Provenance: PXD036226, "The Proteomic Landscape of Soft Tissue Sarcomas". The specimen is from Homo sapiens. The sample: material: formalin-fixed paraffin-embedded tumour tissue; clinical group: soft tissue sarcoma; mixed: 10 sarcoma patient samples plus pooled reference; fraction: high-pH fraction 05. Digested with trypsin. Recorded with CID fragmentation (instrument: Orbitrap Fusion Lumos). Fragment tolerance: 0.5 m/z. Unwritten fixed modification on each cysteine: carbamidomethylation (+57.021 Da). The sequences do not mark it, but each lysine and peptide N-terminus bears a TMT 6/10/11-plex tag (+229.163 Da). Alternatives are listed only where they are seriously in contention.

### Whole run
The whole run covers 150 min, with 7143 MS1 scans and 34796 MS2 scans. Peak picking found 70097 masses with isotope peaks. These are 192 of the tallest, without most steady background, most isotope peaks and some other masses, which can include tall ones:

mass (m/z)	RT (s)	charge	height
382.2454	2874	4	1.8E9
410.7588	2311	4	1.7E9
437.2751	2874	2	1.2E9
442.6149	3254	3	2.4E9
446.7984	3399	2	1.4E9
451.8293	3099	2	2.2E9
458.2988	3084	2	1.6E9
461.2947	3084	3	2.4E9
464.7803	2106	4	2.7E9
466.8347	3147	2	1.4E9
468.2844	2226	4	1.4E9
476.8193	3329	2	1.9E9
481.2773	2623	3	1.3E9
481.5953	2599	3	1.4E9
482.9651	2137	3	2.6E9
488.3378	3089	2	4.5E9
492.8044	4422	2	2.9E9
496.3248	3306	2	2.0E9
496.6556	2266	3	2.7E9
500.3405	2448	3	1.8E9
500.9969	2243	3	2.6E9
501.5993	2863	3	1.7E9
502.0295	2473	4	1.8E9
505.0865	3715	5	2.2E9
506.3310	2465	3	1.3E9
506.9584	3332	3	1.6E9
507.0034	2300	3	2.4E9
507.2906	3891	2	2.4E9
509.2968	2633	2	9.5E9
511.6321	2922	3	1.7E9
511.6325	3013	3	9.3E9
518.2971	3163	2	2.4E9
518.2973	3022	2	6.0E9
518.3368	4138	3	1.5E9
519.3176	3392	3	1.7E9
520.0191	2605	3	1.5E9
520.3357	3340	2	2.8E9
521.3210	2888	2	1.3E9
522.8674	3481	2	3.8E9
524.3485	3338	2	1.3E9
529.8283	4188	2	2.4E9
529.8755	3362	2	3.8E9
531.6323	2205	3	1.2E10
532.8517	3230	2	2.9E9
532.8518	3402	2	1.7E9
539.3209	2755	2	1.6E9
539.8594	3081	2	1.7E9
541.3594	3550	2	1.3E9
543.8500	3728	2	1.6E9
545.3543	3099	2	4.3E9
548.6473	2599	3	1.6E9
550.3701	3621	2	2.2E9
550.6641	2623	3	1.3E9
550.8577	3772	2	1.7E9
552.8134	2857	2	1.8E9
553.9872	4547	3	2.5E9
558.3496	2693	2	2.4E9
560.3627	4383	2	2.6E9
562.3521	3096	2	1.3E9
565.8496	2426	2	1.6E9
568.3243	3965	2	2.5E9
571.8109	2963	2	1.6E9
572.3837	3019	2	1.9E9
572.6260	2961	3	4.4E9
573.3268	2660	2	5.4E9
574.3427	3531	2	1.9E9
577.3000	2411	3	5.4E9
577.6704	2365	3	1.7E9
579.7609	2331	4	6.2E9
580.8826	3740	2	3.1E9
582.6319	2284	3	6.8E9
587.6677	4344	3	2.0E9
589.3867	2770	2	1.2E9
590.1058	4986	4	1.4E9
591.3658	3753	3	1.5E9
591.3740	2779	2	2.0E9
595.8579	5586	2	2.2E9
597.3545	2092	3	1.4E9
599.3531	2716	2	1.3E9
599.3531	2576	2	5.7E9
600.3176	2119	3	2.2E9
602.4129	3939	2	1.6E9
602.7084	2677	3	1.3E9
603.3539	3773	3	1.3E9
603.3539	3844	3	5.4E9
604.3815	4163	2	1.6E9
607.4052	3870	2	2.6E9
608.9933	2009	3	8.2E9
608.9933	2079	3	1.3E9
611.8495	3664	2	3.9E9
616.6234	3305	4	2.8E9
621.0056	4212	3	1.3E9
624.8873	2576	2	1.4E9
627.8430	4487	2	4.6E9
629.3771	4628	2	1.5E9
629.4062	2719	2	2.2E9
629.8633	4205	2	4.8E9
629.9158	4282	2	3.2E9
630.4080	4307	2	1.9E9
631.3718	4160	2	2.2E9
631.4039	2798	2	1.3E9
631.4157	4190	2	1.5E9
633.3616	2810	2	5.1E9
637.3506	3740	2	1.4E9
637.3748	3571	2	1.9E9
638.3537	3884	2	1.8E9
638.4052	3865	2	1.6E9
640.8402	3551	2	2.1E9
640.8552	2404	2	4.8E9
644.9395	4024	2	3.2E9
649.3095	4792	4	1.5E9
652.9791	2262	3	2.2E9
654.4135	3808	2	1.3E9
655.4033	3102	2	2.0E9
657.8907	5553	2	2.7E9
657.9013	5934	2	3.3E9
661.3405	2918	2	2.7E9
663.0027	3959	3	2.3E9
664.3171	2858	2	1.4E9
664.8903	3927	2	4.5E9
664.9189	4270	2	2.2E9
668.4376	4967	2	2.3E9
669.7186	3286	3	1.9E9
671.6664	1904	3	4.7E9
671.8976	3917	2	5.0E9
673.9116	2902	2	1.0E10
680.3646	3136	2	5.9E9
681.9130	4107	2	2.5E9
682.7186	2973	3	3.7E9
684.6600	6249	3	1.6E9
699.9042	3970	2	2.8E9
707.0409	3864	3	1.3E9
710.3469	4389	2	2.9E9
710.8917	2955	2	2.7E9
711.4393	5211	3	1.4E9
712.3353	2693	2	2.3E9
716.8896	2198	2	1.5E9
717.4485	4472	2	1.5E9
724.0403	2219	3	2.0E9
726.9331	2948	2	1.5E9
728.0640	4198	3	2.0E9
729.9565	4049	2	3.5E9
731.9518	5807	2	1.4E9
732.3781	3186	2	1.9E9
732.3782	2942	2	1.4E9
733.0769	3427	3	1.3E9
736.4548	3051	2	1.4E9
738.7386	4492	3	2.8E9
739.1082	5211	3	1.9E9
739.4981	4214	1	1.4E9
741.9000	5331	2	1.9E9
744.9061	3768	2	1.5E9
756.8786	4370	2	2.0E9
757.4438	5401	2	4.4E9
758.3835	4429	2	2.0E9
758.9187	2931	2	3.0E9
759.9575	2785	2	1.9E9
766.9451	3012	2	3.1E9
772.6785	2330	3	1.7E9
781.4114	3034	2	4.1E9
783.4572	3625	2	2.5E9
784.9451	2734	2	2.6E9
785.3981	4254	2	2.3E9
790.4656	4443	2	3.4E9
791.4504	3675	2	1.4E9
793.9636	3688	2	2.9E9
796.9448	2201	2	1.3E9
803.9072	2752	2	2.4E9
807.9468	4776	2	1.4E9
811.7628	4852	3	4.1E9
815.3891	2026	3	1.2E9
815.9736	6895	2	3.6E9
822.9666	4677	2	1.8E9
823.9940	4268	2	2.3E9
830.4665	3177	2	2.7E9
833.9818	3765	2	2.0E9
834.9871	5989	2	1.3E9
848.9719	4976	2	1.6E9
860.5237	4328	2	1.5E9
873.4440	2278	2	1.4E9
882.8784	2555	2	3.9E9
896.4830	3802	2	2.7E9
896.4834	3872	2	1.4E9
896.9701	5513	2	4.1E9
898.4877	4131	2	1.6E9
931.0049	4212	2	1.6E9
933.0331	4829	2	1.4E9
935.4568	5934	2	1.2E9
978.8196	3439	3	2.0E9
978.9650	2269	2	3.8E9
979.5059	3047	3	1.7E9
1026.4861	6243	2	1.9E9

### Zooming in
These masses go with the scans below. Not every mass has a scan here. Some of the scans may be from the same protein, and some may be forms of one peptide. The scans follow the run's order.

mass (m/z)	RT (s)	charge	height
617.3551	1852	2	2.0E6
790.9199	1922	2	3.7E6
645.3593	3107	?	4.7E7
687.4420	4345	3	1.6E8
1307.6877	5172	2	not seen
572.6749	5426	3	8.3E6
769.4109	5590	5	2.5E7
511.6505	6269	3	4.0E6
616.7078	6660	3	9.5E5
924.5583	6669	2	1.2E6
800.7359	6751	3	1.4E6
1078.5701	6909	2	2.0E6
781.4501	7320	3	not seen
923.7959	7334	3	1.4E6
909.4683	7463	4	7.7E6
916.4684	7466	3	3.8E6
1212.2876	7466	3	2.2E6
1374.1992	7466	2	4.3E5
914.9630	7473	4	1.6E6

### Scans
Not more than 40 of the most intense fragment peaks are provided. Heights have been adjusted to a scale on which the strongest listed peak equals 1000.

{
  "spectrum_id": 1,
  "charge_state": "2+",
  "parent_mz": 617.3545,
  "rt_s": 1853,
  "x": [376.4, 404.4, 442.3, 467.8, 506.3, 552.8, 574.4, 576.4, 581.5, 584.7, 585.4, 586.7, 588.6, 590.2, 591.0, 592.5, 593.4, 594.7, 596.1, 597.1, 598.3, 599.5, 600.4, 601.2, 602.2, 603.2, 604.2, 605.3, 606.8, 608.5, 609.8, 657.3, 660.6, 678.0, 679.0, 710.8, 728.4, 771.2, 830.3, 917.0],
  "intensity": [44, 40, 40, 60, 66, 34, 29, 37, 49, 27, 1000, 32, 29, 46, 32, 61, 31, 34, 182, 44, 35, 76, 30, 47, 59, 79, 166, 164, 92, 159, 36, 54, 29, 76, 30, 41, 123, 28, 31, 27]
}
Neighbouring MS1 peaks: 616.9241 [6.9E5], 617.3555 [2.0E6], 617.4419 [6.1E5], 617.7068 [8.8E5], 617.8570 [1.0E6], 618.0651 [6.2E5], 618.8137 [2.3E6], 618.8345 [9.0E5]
Rank 1: M(ox)EPPASK (probable, 90%)
Source protein: Septin-9 (SEPTIN9, Q9UHD8)
Explained peaks:
585.4 → b_3-H2O
608.5 → parent-H2O²⁺
728.4 → y_5
603.2 → b_3
506.3 → b_2
376.4 → y_1

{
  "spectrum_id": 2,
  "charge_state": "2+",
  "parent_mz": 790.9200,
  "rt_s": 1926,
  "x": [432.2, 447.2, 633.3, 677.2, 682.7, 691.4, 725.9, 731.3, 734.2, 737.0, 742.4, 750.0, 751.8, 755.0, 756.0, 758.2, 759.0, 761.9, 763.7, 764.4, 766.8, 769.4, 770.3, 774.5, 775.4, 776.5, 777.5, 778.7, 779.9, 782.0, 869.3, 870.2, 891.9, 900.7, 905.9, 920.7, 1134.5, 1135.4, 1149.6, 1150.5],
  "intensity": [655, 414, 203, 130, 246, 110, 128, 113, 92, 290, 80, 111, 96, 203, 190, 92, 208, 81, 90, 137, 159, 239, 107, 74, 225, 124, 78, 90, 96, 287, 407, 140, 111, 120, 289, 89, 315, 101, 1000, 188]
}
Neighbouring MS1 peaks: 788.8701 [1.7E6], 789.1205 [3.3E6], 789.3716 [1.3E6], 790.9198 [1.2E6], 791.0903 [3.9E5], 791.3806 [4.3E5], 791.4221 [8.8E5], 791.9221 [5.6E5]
Rank 1: SN(deam)STAAQEDAK (favoured, 65%); SNSTAAQ(deam)EDAK (outside chance, 25%)
The fragments leave the site open.
Source protein: Zinc finger protein 185 (ZNF185, O15231)
Explained peaks, taking the likeliest candidate:
1149.6 → y_9
432.2 → b_2
447.2 → y_2
1134.5 → b_9
782.0 → parent-H2O²⁺
1150.5 → y_9 M+1
691.4 → y_4 or b_5
1135.4 → b_9 M+1

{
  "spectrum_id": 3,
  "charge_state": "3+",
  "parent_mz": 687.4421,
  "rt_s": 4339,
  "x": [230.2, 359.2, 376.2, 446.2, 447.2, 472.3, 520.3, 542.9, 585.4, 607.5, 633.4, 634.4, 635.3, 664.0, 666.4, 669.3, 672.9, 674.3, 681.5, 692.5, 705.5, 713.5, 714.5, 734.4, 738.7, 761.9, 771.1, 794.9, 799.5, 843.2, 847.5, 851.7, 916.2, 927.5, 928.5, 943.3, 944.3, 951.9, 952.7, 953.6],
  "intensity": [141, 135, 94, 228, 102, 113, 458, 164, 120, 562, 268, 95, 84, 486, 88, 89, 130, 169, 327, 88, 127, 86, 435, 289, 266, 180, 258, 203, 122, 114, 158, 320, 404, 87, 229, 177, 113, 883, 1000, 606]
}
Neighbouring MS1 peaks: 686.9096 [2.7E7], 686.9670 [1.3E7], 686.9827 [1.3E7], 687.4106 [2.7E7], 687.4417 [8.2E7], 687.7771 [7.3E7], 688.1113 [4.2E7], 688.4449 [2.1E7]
Rank 1: ELIQKE(me)LTIGSK (probable, 90%)
Source protein: Protein S100-A6 (S100A6, P06703)
Explained peaks:
607.5 → b_6²⁺
664.0 → b_7²⁺
520.3 → y_3
714.5 → b_8²⁺
681.5 → parent-H2O³⁺
851.7 → y_11²⁺
734.4 → y_5
633.4 → y_4
738.7 → y_9²⁺
771.1 → b_9²⁺
794.9 → y_10²⁺
761.9 → b_9-H2O²⁺
674.3 → y_8²⁺
847.5 → y_6
359.2 → b_1
705.5 → b_8-H2O²⁺
799.5 → b_10²⁺
585.4 → b_3
843.2 → b_11²⁺
472.3 → b_2
634.4 → y_4 M+1
376.2 → y_1
713.5 → b_4

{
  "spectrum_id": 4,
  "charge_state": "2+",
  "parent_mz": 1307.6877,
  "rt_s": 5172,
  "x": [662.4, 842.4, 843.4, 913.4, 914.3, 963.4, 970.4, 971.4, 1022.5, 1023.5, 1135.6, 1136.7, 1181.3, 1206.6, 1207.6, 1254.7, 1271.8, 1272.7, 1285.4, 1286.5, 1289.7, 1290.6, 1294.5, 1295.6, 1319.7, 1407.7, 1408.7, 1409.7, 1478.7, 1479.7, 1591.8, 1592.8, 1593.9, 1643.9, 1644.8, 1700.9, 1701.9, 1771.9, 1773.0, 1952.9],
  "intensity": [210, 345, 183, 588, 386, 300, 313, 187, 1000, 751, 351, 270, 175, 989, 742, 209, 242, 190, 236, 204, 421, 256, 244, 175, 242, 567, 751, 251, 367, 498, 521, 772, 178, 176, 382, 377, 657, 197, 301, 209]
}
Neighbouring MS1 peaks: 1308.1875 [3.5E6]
Rank 1: SFCSMAGPNLIAIGSSESAQK selected as M+1 (probable, 90%)
Source protein: N(G),N(G)-dimethylarginine dimethylaminohydrolase 1 (DDAH1, O94760)
Explained peaks:
1022.5 → y_8
1206.6 → y_10
1023.5 → y_8 M+1
1207.6 → y_10 M+1
913.4 → b_6
1407.7 → b_11
1591.8 → b_13
914.3 → b_6 M+1
1700.9 → y_15
1478.7 → b_12
1135.6 → y_9
842.4 → b_5
970.4 → b_7
1136.7 → y_9 M+1
1294.5 → b_10
1319.7 → y_11
662.4 → y_4
1771.9 → y_16
971.4 → b_7 M+1
843.4 → b_5 M+1
1643.9 → y_14
1295.6 → b_10 M+1
1181.3 → b_9

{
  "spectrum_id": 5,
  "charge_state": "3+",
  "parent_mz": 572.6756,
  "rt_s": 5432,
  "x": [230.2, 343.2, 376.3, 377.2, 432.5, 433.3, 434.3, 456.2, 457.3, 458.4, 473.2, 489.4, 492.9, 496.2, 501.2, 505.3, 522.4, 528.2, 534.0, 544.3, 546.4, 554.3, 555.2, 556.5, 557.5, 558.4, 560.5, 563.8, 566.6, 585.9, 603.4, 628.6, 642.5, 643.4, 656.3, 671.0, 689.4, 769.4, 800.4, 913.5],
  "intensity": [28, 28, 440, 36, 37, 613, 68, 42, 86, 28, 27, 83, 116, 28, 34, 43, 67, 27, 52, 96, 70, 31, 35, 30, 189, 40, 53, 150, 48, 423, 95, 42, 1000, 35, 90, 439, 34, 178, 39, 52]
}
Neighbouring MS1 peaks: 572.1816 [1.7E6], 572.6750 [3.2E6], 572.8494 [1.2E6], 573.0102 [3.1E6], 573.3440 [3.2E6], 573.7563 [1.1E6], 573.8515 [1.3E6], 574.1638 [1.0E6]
Rank 1: NIEDVIAQ(deam)GIGK (probable, 90%)
Source protein: Large ribosomal subunit protein P2 (RPLP2, P05387)
Explained peaks:
642.5 → b_10²⁺
433.3 → y_2
376.3 → y_1
671.0 → b_11²⁺
585.9 → b_9²⁺
557.5 → b_8²⁺
492.9 → b_7²⁺
603.4 → y_4
457.3 → b_2
546.4 → y_3
434.3 → y_2 M+1
913.5 → b_6
800.4 → b_5
377.2 → y_1 M+1
458.4 → b_2 M+1

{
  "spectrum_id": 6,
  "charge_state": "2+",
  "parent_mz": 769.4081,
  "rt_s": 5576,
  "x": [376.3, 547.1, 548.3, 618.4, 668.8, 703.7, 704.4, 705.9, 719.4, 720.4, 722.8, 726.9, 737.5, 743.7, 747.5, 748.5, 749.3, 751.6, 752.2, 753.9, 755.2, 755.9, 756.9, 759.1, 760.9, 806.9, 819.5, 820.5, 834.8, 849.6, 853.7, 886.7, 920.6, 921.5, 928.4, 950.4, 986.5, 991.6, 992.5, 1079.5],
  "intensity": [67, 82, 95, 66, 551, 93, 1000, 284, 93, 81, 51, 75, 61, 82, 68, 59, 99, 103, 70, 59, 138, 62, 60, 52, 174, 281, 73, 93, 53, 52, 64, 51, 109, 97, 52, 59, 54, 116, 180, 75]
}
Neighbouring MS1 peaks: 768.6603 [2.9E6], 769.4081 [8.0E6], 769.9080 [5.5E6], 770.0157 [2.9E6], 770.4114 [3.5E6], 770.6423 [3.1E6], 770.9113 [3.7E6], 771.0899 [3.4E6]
Rank 1: AEEFLTASQEAL (favoured, 70%)
Source protein: Serine/threonine-protein phosphatase 2A 56 kDa regulatory subunit delta isoform (PPP2R5D, Q14738), if the peptide is right
Explained peaks:
991.6 → b_7
920.6 → b_6
719.4 → y_7
819.5 → b_5
618.4 → y_6

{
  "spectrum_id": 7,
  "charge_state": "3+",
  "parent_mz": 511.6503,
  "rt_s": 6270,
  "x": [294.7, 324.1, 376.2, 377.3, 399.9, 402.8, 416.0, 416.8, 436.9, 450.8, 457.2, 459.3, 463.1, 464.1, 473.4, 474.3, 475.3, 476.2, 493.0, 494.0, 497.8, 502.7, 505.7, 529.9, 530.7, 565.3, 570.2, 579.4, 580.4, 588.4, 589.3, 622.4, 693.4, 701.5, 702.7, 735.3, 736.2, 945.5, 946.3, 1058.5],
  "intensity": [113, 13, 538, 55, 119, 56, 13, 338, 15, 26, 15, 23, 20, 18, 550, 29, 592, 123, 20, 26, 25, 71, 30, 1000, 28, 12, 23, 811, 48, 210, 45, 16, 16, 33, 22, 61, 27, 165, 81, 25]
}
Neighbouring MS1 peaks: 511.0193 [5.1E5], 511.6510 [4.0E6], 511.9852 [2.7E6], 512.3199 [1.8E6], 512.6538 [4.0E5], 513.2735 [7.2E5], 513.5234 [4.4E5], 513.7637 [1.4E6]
Rank 1: ASSLEDLVLK (uncertain, 45%)
Source protein: Superkiller complex protein 2 (SKIC2, Q15477), if the peptide is right
Explained peaks:
529.9 → y_7²⁺
579.4 → b_9²⁺
475.3 → b_3
473.4 → y_6²⁺ or b_7²⁺
376.2 → y_1
416.8 → b_6²⁺
588.4 → y_3
945.5 → b_7 or y_6
476.2 → b_3 M+1
399.9 → y_5-H2O²⁺
294.7 → y_3²⁺ or b_4²⁺
377.3 → y_1 M+1
589.3 → y_3 M+1
701.5 → y_4
505.7 → parent-H2O³⁺
1058.5 → y_7

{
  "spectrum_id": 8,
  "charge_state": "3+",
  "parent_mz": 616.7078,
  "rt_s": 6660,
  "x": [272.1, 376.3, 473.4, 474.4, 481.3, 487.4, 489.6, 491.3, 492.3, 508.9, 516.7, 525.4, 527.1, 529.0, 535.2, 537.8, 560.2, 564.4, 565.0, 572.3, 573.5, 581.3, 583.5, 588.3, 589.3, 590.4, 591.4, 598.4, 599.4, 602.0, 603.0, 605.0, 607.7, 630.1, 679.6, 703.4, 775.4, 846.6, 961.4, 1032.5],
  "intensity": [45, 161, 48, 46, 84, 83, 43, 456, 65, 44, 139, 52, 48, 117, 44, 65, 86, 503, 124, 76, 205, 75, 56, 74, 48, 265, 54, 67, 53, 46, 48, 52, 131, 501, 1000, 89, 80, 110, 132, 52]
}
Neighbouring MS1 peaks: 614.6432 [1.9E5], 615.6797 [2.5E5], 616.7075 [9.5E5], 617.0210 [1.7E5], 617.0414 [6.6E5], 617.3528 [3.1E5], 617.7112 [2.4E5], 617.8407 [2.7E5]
Rank 1: M(ox)SPLSIVTALVDK (secure, 99%)
Source protein: Acyl-coenzyme A thioesterase 9, mitochondrial (ACOT9, Q9Y305)
Explained peaks:
679.6 → b_11²⁺
564.4 → b_9-H2O²⁺
630.1 → b_10²⁺
491.3 → y_2
590.4 → y_3
573.5 → b_9²⁺
376.3 → y_1
529.0 → b_8-H2O²⁺
703.4 → y_4
487.4 → b_7²⁺
572.3 → y_3-H2O
537.8 → b_8²⁺
492.3 → y_2 M+1
591.4 → y_3 M+1
473.4 → y_2-H2O

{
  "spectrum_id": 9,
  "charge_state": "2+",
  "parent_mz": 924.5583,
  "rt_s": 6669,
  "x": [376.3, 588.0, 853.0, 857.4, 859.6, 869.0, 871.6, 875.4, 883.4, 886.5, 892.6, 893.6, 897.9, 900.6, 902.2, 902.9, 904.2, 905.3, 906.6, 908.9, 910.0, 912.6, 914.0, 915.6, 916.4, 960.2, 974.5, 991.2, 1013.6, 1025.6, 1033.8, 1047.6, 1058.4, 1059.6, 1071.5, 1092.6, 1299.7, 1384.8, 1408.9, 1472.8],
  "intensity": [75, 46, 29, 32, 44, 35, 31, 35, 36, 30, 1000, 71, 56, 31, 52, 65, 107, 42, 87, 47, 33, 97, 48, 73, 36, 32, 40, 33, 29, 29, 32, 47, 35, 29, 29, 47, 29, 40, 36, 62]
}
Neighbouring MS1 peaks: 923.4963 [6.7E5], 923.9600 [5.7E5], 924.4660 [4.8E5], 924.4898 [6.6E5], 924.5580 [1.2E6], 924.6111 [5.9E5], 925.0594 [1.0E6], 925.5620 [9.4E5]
Rank 1: M(ox)SPLSIVTALVDK (probable, 90%)
Source protein: Acyl-coenzyme A thioesterase 9, mitochondrial (ACOT9, Q9Y305)
Explained peaks:
376.3 → y_1
915.6 → parent-H2O²⁺
1472.8 → b_12
588.0 → y_9²⁺
974.5 → y_7
1384.8 → y_11
875.4 → y_6

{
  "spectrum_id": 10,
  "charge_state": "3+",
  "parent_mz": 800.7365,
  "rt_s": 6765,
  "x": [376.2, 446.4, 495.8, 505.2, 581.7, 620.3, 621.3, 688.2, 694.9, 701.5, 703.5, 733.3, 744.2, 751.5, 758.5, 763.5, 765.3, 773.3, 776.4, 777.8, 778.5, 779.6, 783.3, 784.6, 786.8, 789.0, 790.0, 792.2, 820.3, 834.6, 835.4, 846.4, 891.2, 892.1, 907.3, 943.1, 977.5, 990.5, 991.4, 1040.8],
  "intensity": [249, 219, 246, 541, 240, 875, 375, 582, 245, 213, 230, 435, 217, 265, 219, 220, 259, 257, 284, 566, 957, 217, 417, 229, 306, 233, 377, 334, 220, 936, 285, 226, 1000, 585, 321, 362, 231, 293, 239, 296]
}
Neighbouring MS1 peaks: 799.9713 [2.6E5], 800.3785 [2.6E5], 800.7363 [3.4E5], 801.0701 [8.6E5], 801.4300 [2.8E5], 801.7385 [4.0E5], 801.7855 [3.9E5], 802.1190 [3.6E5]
Rank 1: GDSALFAVN(deam)GFNMLIN(deam)GGSER (favoured, 75%); GDSALFAVNGFN(deam)MLIN(deam)GGSER (outside chance, 5%)
The fragments leave the site open.
Source protein: Microtubule-associated protein 1B (MAP1B, P46821)
Explained peaks, taking the likeliest candidate:
891.2 → b_15²⁺
834.6 → b_14²⁺
620.3 → y_6
777.8 → b_13²⁺
505.2 → y_5
733.3 → y_7
621.3 → y_6 M+1
990.5 → b_8
495.8 → b_8²⁺
581.7 → b_10²⁺
977.5 → y_9
703.5 → b_12-H2O²⁺
846.4 → y_8

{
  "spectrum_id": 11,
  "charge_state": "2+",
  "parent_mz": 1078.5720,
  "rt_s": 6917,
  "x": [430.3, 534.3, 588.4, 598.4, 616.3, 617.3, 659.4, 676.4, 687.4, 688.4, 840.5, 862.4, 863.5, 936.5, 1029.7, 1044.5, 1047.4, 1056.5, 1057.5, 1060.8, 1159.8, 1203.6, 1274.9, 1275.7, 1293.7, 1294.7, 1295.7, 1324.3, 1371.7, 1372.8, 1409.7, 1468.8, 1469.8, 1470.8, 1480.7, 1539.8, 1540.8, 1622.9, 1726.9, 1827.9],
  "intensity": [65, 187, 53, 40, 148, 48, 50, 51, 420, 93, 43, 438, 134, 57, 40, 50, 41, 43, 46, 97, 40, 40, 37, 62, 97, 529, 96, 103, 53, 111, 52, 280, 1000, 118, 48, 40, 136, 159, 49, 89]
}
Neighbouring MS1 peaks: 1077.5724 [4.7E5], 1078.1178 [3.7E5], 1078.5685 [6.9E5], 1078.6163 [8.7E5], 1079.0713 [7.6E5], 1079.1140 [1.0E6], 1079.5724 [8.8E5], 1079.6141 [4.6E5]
Rank 1: EFGIADPDEIMWFK (probable, 90%)
Source protein: Peroxisomal acyl-coenzyme A oxidase 1 (ACOX1, Q15067)
Explained peaks:
1294.7 → y_8
862.4 → b_6
863.5 → b_6 M+1
1295.7 → y_8 M+1
936.5 → y_5-NH3
1409.7 → y_9
676.4 → b_4
659.4 → b_4-NH3
1480.7 → y_10
1057.5 → b_8-NH3
1056.5 → b_8-H2O
840.5 → y_4
1203.6 → b_9

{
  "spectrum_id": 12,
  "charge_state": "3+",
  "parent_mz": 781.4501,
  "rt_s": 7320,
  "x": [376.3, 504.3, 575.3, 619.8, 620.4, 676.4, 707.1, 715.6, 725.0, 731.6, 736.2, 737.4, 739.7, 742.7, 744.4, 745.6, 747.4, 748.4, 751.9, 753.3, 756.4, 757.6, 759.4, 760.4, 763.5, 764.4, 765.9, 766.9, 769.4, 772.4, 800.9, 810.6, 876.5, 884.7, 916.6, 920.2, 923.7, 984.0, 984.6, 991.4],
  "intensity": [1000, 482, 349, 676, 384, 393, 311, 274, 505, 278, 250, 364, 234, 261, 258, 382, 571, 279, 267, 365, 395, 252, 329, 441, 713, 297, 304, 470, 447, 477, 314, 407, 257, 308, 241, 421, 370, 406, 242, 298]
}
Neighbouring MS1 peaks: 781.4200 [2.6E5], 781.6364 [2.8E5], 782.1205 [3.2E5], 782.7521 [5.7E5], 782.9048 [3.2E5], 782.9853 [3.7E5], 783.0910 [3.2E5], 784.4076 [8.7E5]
Rank 1: ILAIGLIN(deam)EALDEGDAQK (probable, 85%)
Source protein: Ras GTPase-activating-like protein IQGAP1 (IQGAP1, P46940)
Explained peaks:
376.3 → y_1
619.8 → b_10²⁺
747.4 → y_5
725.0 → b_12-H2O²⁺
504.3 → y_2
766.9 → y_12²⁺
920.2 → b_16²⁺
810.6 → b_6
984.0 → b_17²⁺
676.4 → b_11²⁺
923.7 → b_7
575.3 → y_3
884.7 → b_15²⁺
991.4 → y_7
748.4 → y_5 M+1
876.5 → y_6

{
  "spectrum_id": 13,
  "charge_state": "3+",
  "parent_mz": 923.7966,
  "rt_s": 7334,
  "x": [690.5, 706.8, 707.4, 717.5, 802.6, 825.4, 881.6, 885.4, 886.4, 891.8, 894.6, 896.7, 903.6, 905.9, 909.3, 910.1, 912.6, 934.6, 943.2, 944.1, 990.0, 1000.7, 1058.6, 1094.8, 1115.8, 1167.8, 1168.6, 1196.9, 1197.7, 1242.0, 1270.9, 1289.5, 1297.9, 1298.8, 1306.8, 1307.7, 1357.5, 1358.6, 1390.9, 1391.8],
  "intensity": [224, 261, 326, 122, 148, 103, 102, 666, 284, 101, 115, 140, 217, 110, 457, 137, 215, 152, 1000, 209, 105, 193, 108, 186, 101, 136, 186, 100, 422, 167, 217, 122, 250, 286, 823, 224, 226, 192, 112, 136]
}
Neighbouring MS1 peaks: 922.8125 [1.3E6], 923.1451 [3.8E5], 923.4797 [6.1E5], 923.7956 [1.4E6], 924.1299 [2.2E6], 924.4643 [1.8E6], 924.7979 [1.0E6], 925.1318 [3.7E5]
Rank 1: unknown

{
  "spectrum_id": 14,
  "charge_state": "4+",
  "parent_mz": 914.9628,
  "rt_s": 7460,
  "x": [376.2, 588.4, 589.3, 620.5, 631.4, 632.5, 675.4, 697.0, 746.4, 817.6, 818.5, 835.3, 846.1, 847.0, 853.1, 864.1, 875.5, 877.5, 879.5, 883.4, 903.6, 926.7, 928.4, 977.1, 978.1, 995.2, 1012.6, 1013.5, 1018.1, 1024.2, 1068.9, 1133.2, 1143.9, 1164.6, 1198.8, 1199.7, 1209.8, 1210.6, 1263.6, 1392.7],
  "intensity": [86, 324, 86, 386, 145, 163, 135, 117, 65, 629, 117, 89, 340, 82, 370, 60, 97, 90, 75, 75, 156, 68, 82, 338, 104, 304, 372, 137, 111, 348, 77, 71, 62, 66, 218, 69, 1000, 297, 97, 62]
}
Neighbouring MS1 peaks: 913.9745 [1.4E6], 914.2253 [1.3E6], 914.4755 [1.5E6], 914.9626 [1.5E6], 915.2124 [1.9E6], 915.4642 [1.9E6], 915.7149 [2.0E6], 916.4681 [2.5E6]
Rank 1: NPVNYFAEVEQIAFDPSNMPPGIEASPDK and a sodium ion in place of a proton (+21.982 Da), position not fixed by the fragments (probable, 90%)
Source protein: Catalase (CAT, P04040)
Explained peaks:
1209.8 → b_19²⁺
817.6 → b_5 or b_12²⁺
620.5 → y_10²⁺
1012.6 → y_17²⁺
853.1 → b_13²⁺
977.1 → y_16²⁺
588.4 → y_3
995.2 → b_15²⁺
632.5 → b_9²⁺
903.6 → y_15²⁺
675.4 → y_4
697.0 → b_10²⁺
1263.6 → b_9
875.5 → y_6
835.3 → y_14²⁺
376.2 → y_1
589.3 → y_3 M+1
1068.9 → y_18²⁺
1133.2 → y_19²⁺
926.7 → b_14²⁺
1164.6 → b_8
746.4 → y_5
1392.7 → b_10
1143.9 → b_18²⁺

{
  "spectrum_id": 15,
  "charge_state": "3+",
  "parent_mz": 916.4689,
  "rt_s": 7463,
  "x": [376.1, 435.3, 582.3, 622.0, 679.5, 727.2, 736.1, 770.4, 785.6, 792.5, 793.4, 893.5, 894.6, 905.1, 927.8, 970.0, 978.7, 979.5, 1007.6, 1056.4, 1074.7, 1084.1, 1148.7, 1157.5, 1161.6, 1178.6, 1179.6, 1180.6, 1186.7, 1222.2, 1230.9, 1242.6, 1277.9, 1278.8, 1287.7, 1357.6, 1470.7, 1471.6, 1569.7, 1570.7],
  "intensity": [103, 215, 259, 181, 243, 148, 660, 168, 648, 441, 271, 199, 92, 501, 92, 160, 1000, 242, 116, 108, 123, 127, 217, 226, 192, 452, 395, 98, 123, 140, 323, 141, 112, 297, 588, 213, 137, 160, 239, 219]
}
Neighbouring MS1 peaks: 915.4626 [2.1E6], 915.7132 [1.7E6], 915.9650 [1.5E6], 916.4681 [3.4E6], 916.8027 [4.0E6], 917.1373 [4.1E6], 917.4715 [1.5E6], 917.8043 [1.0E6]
Rank 1: FYTEDGNWDLVGNNTPIFFIR (secure, 99%)
Source protein: Catalase (CAT, P04040)
Explained peaks:
978.7 → b_15²⁺
736.1 → b_10²⁺
785.6 → b_11²⁺
1178.6 → y_10
792.5 → y_6
1179.6 → y_10 M+1
1230.9 → b_19²⁺
793.4 → y_6 M+1
582.3 → y_4
679.5 → b_9²⁺
1569.7 → b_11
1157.5 → b_18²⁺
1570.7 → b_11 M+1
435.3 → y_3
1357.6 → b_9
893.5 → y_7
1161.6 → y_10-NH3
622.0 → b_8²⁺
770.4 → b_4
1242.6 → b_8
1470.7 → b_10
1074.7 → b_17-H2O²⁺
1007.6 → y_8
1056.4 → b_7
894.6 → y_7 M+1
927.8 → b_14²⁺

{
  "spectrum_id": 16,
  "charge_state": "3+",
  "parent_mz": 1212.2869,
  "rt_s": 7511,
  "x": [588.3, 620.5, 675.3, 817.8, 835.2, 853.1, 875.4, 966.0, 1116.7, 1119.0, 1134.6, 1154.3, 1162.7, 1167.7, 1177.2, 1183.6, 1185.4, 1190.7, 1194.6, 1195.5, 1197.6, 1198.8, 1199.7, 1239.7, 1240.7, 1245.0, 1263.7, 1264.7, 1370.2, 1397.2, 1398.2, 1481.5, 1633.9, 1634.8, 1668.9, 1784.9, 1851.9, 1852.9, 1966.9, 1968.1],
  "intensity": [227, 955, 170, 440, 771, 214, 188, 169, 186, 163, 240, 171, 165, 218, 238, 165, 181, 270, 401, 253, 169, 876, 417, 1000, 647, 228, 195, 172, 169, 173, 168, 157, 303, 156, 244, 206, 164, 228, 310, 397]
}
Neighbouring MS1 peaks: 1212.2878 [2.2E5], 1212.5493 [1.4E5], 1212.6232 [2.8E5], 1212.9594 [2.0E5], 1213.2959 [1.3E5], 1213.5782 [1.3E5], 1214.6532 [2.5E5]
Compared with scan 14, this peptide measures about 21.98 Da lighter. Shared peaks include that scan's b_9, b_13²⁺, y_3, y_4, y_6, y_10²⁺ and y_14²⁺. Shifted by that mass, divided by the ion's charge: scan 14's b_19²⁺ to 1198.8, y_16²⁺ to 966.0.
Rank 1: NPVNYFAEVEQIAFDPSNMPPGIEASPDK (probable, 90%)
Source protein: Catalase (CAT, P04040)
Explained peaks:
1239.7 → y_10
620.5 → y_10²⁺
1198.8 → b_19²⁺
835.2 → y_14²⁺
1240.7 → y_10 M+1
1968.1 → b_15 M+1
1966.9 → b_15
1633.9 → b_12
1668.9 → y_14
1852.9 → b_14 M+1
588.3 → y_3
853.1 → b_13²⁺
1263.7 → b_9
875.4 → y_6
1264.7 → b_9 M+1
675.3 → y_4
966.0 → y_16²⁺
1851.9 → b_14
1634.8 → b_12 M+1

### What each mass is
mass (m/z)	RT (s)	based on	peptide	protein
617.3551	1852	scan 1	M(ox)EPPASK	SEPTIN9
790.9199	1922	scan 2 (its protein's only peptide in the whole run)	SN(deam)STAAQEDAK (site uncertain)	ZNF185 (rests on one peptide)
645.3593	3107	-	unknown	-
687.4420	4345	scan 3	ELIQKE(me)LTIGSK	S100A6
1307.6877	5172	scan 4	SFCSMAGPNLIAIGSSESAQK selected as M+1	DDAH1
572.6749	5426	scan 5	NIEDVIAQ(deam)GIGK	RPLP2
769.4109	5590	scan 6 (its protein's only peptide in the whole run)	AEEFLTASQEAL (uncertain)	PPP2R5D, if the peptide is right (rests on one peptide)
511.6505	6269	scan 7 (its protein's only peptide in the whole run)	ASSLEDLVLK (only a guess)	SKIC2, if the peptide is right (rests on one peptide)
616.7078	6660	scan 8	M(ox)SPLSIVTALVDK	ACOT9
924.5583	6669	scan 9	M(ox)SPLSIVTALVDK	ACOT9
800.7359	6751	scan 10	GDSALFAVN(deam)GFNMLIN(deam)GGSER (site uncertain)	MAP1B
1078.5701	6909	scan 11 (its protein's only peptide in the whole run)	EFGIADPDEIMWFK	ACOX1 (rests on one peptide)
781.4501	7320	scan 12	ILAIGLIN(deam)EALDEGDAQK	IQGAP1
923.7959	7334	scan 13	unknown	-
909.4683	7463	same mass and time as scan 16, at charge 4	NPVNYFAEVEQIAFDPSNMPPGIEASPDK	CAT
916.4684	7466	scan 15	FYTEDGNWDLVGNNTPIFFIR	CAT
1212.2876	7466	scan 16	NPVNYFAEVEQIAFDPSNMPPGIEASPDK	CAT
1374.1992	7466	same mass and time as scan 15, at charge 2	FYTEDGNWDLVGNNTPIFFIR	CAT
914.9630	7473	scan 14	NPVNYFAEVEQIAFDPSNMPPGIEASPDK with a sodium ion in place of a proton (+21.982 Da) (unlocalised)	CAT

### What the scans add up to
- Scans 14, 15 and 16: 2 peptides of Catalase (CAT, P04040). These scans cover residues 136-156 and 321-349 of its 527 residues.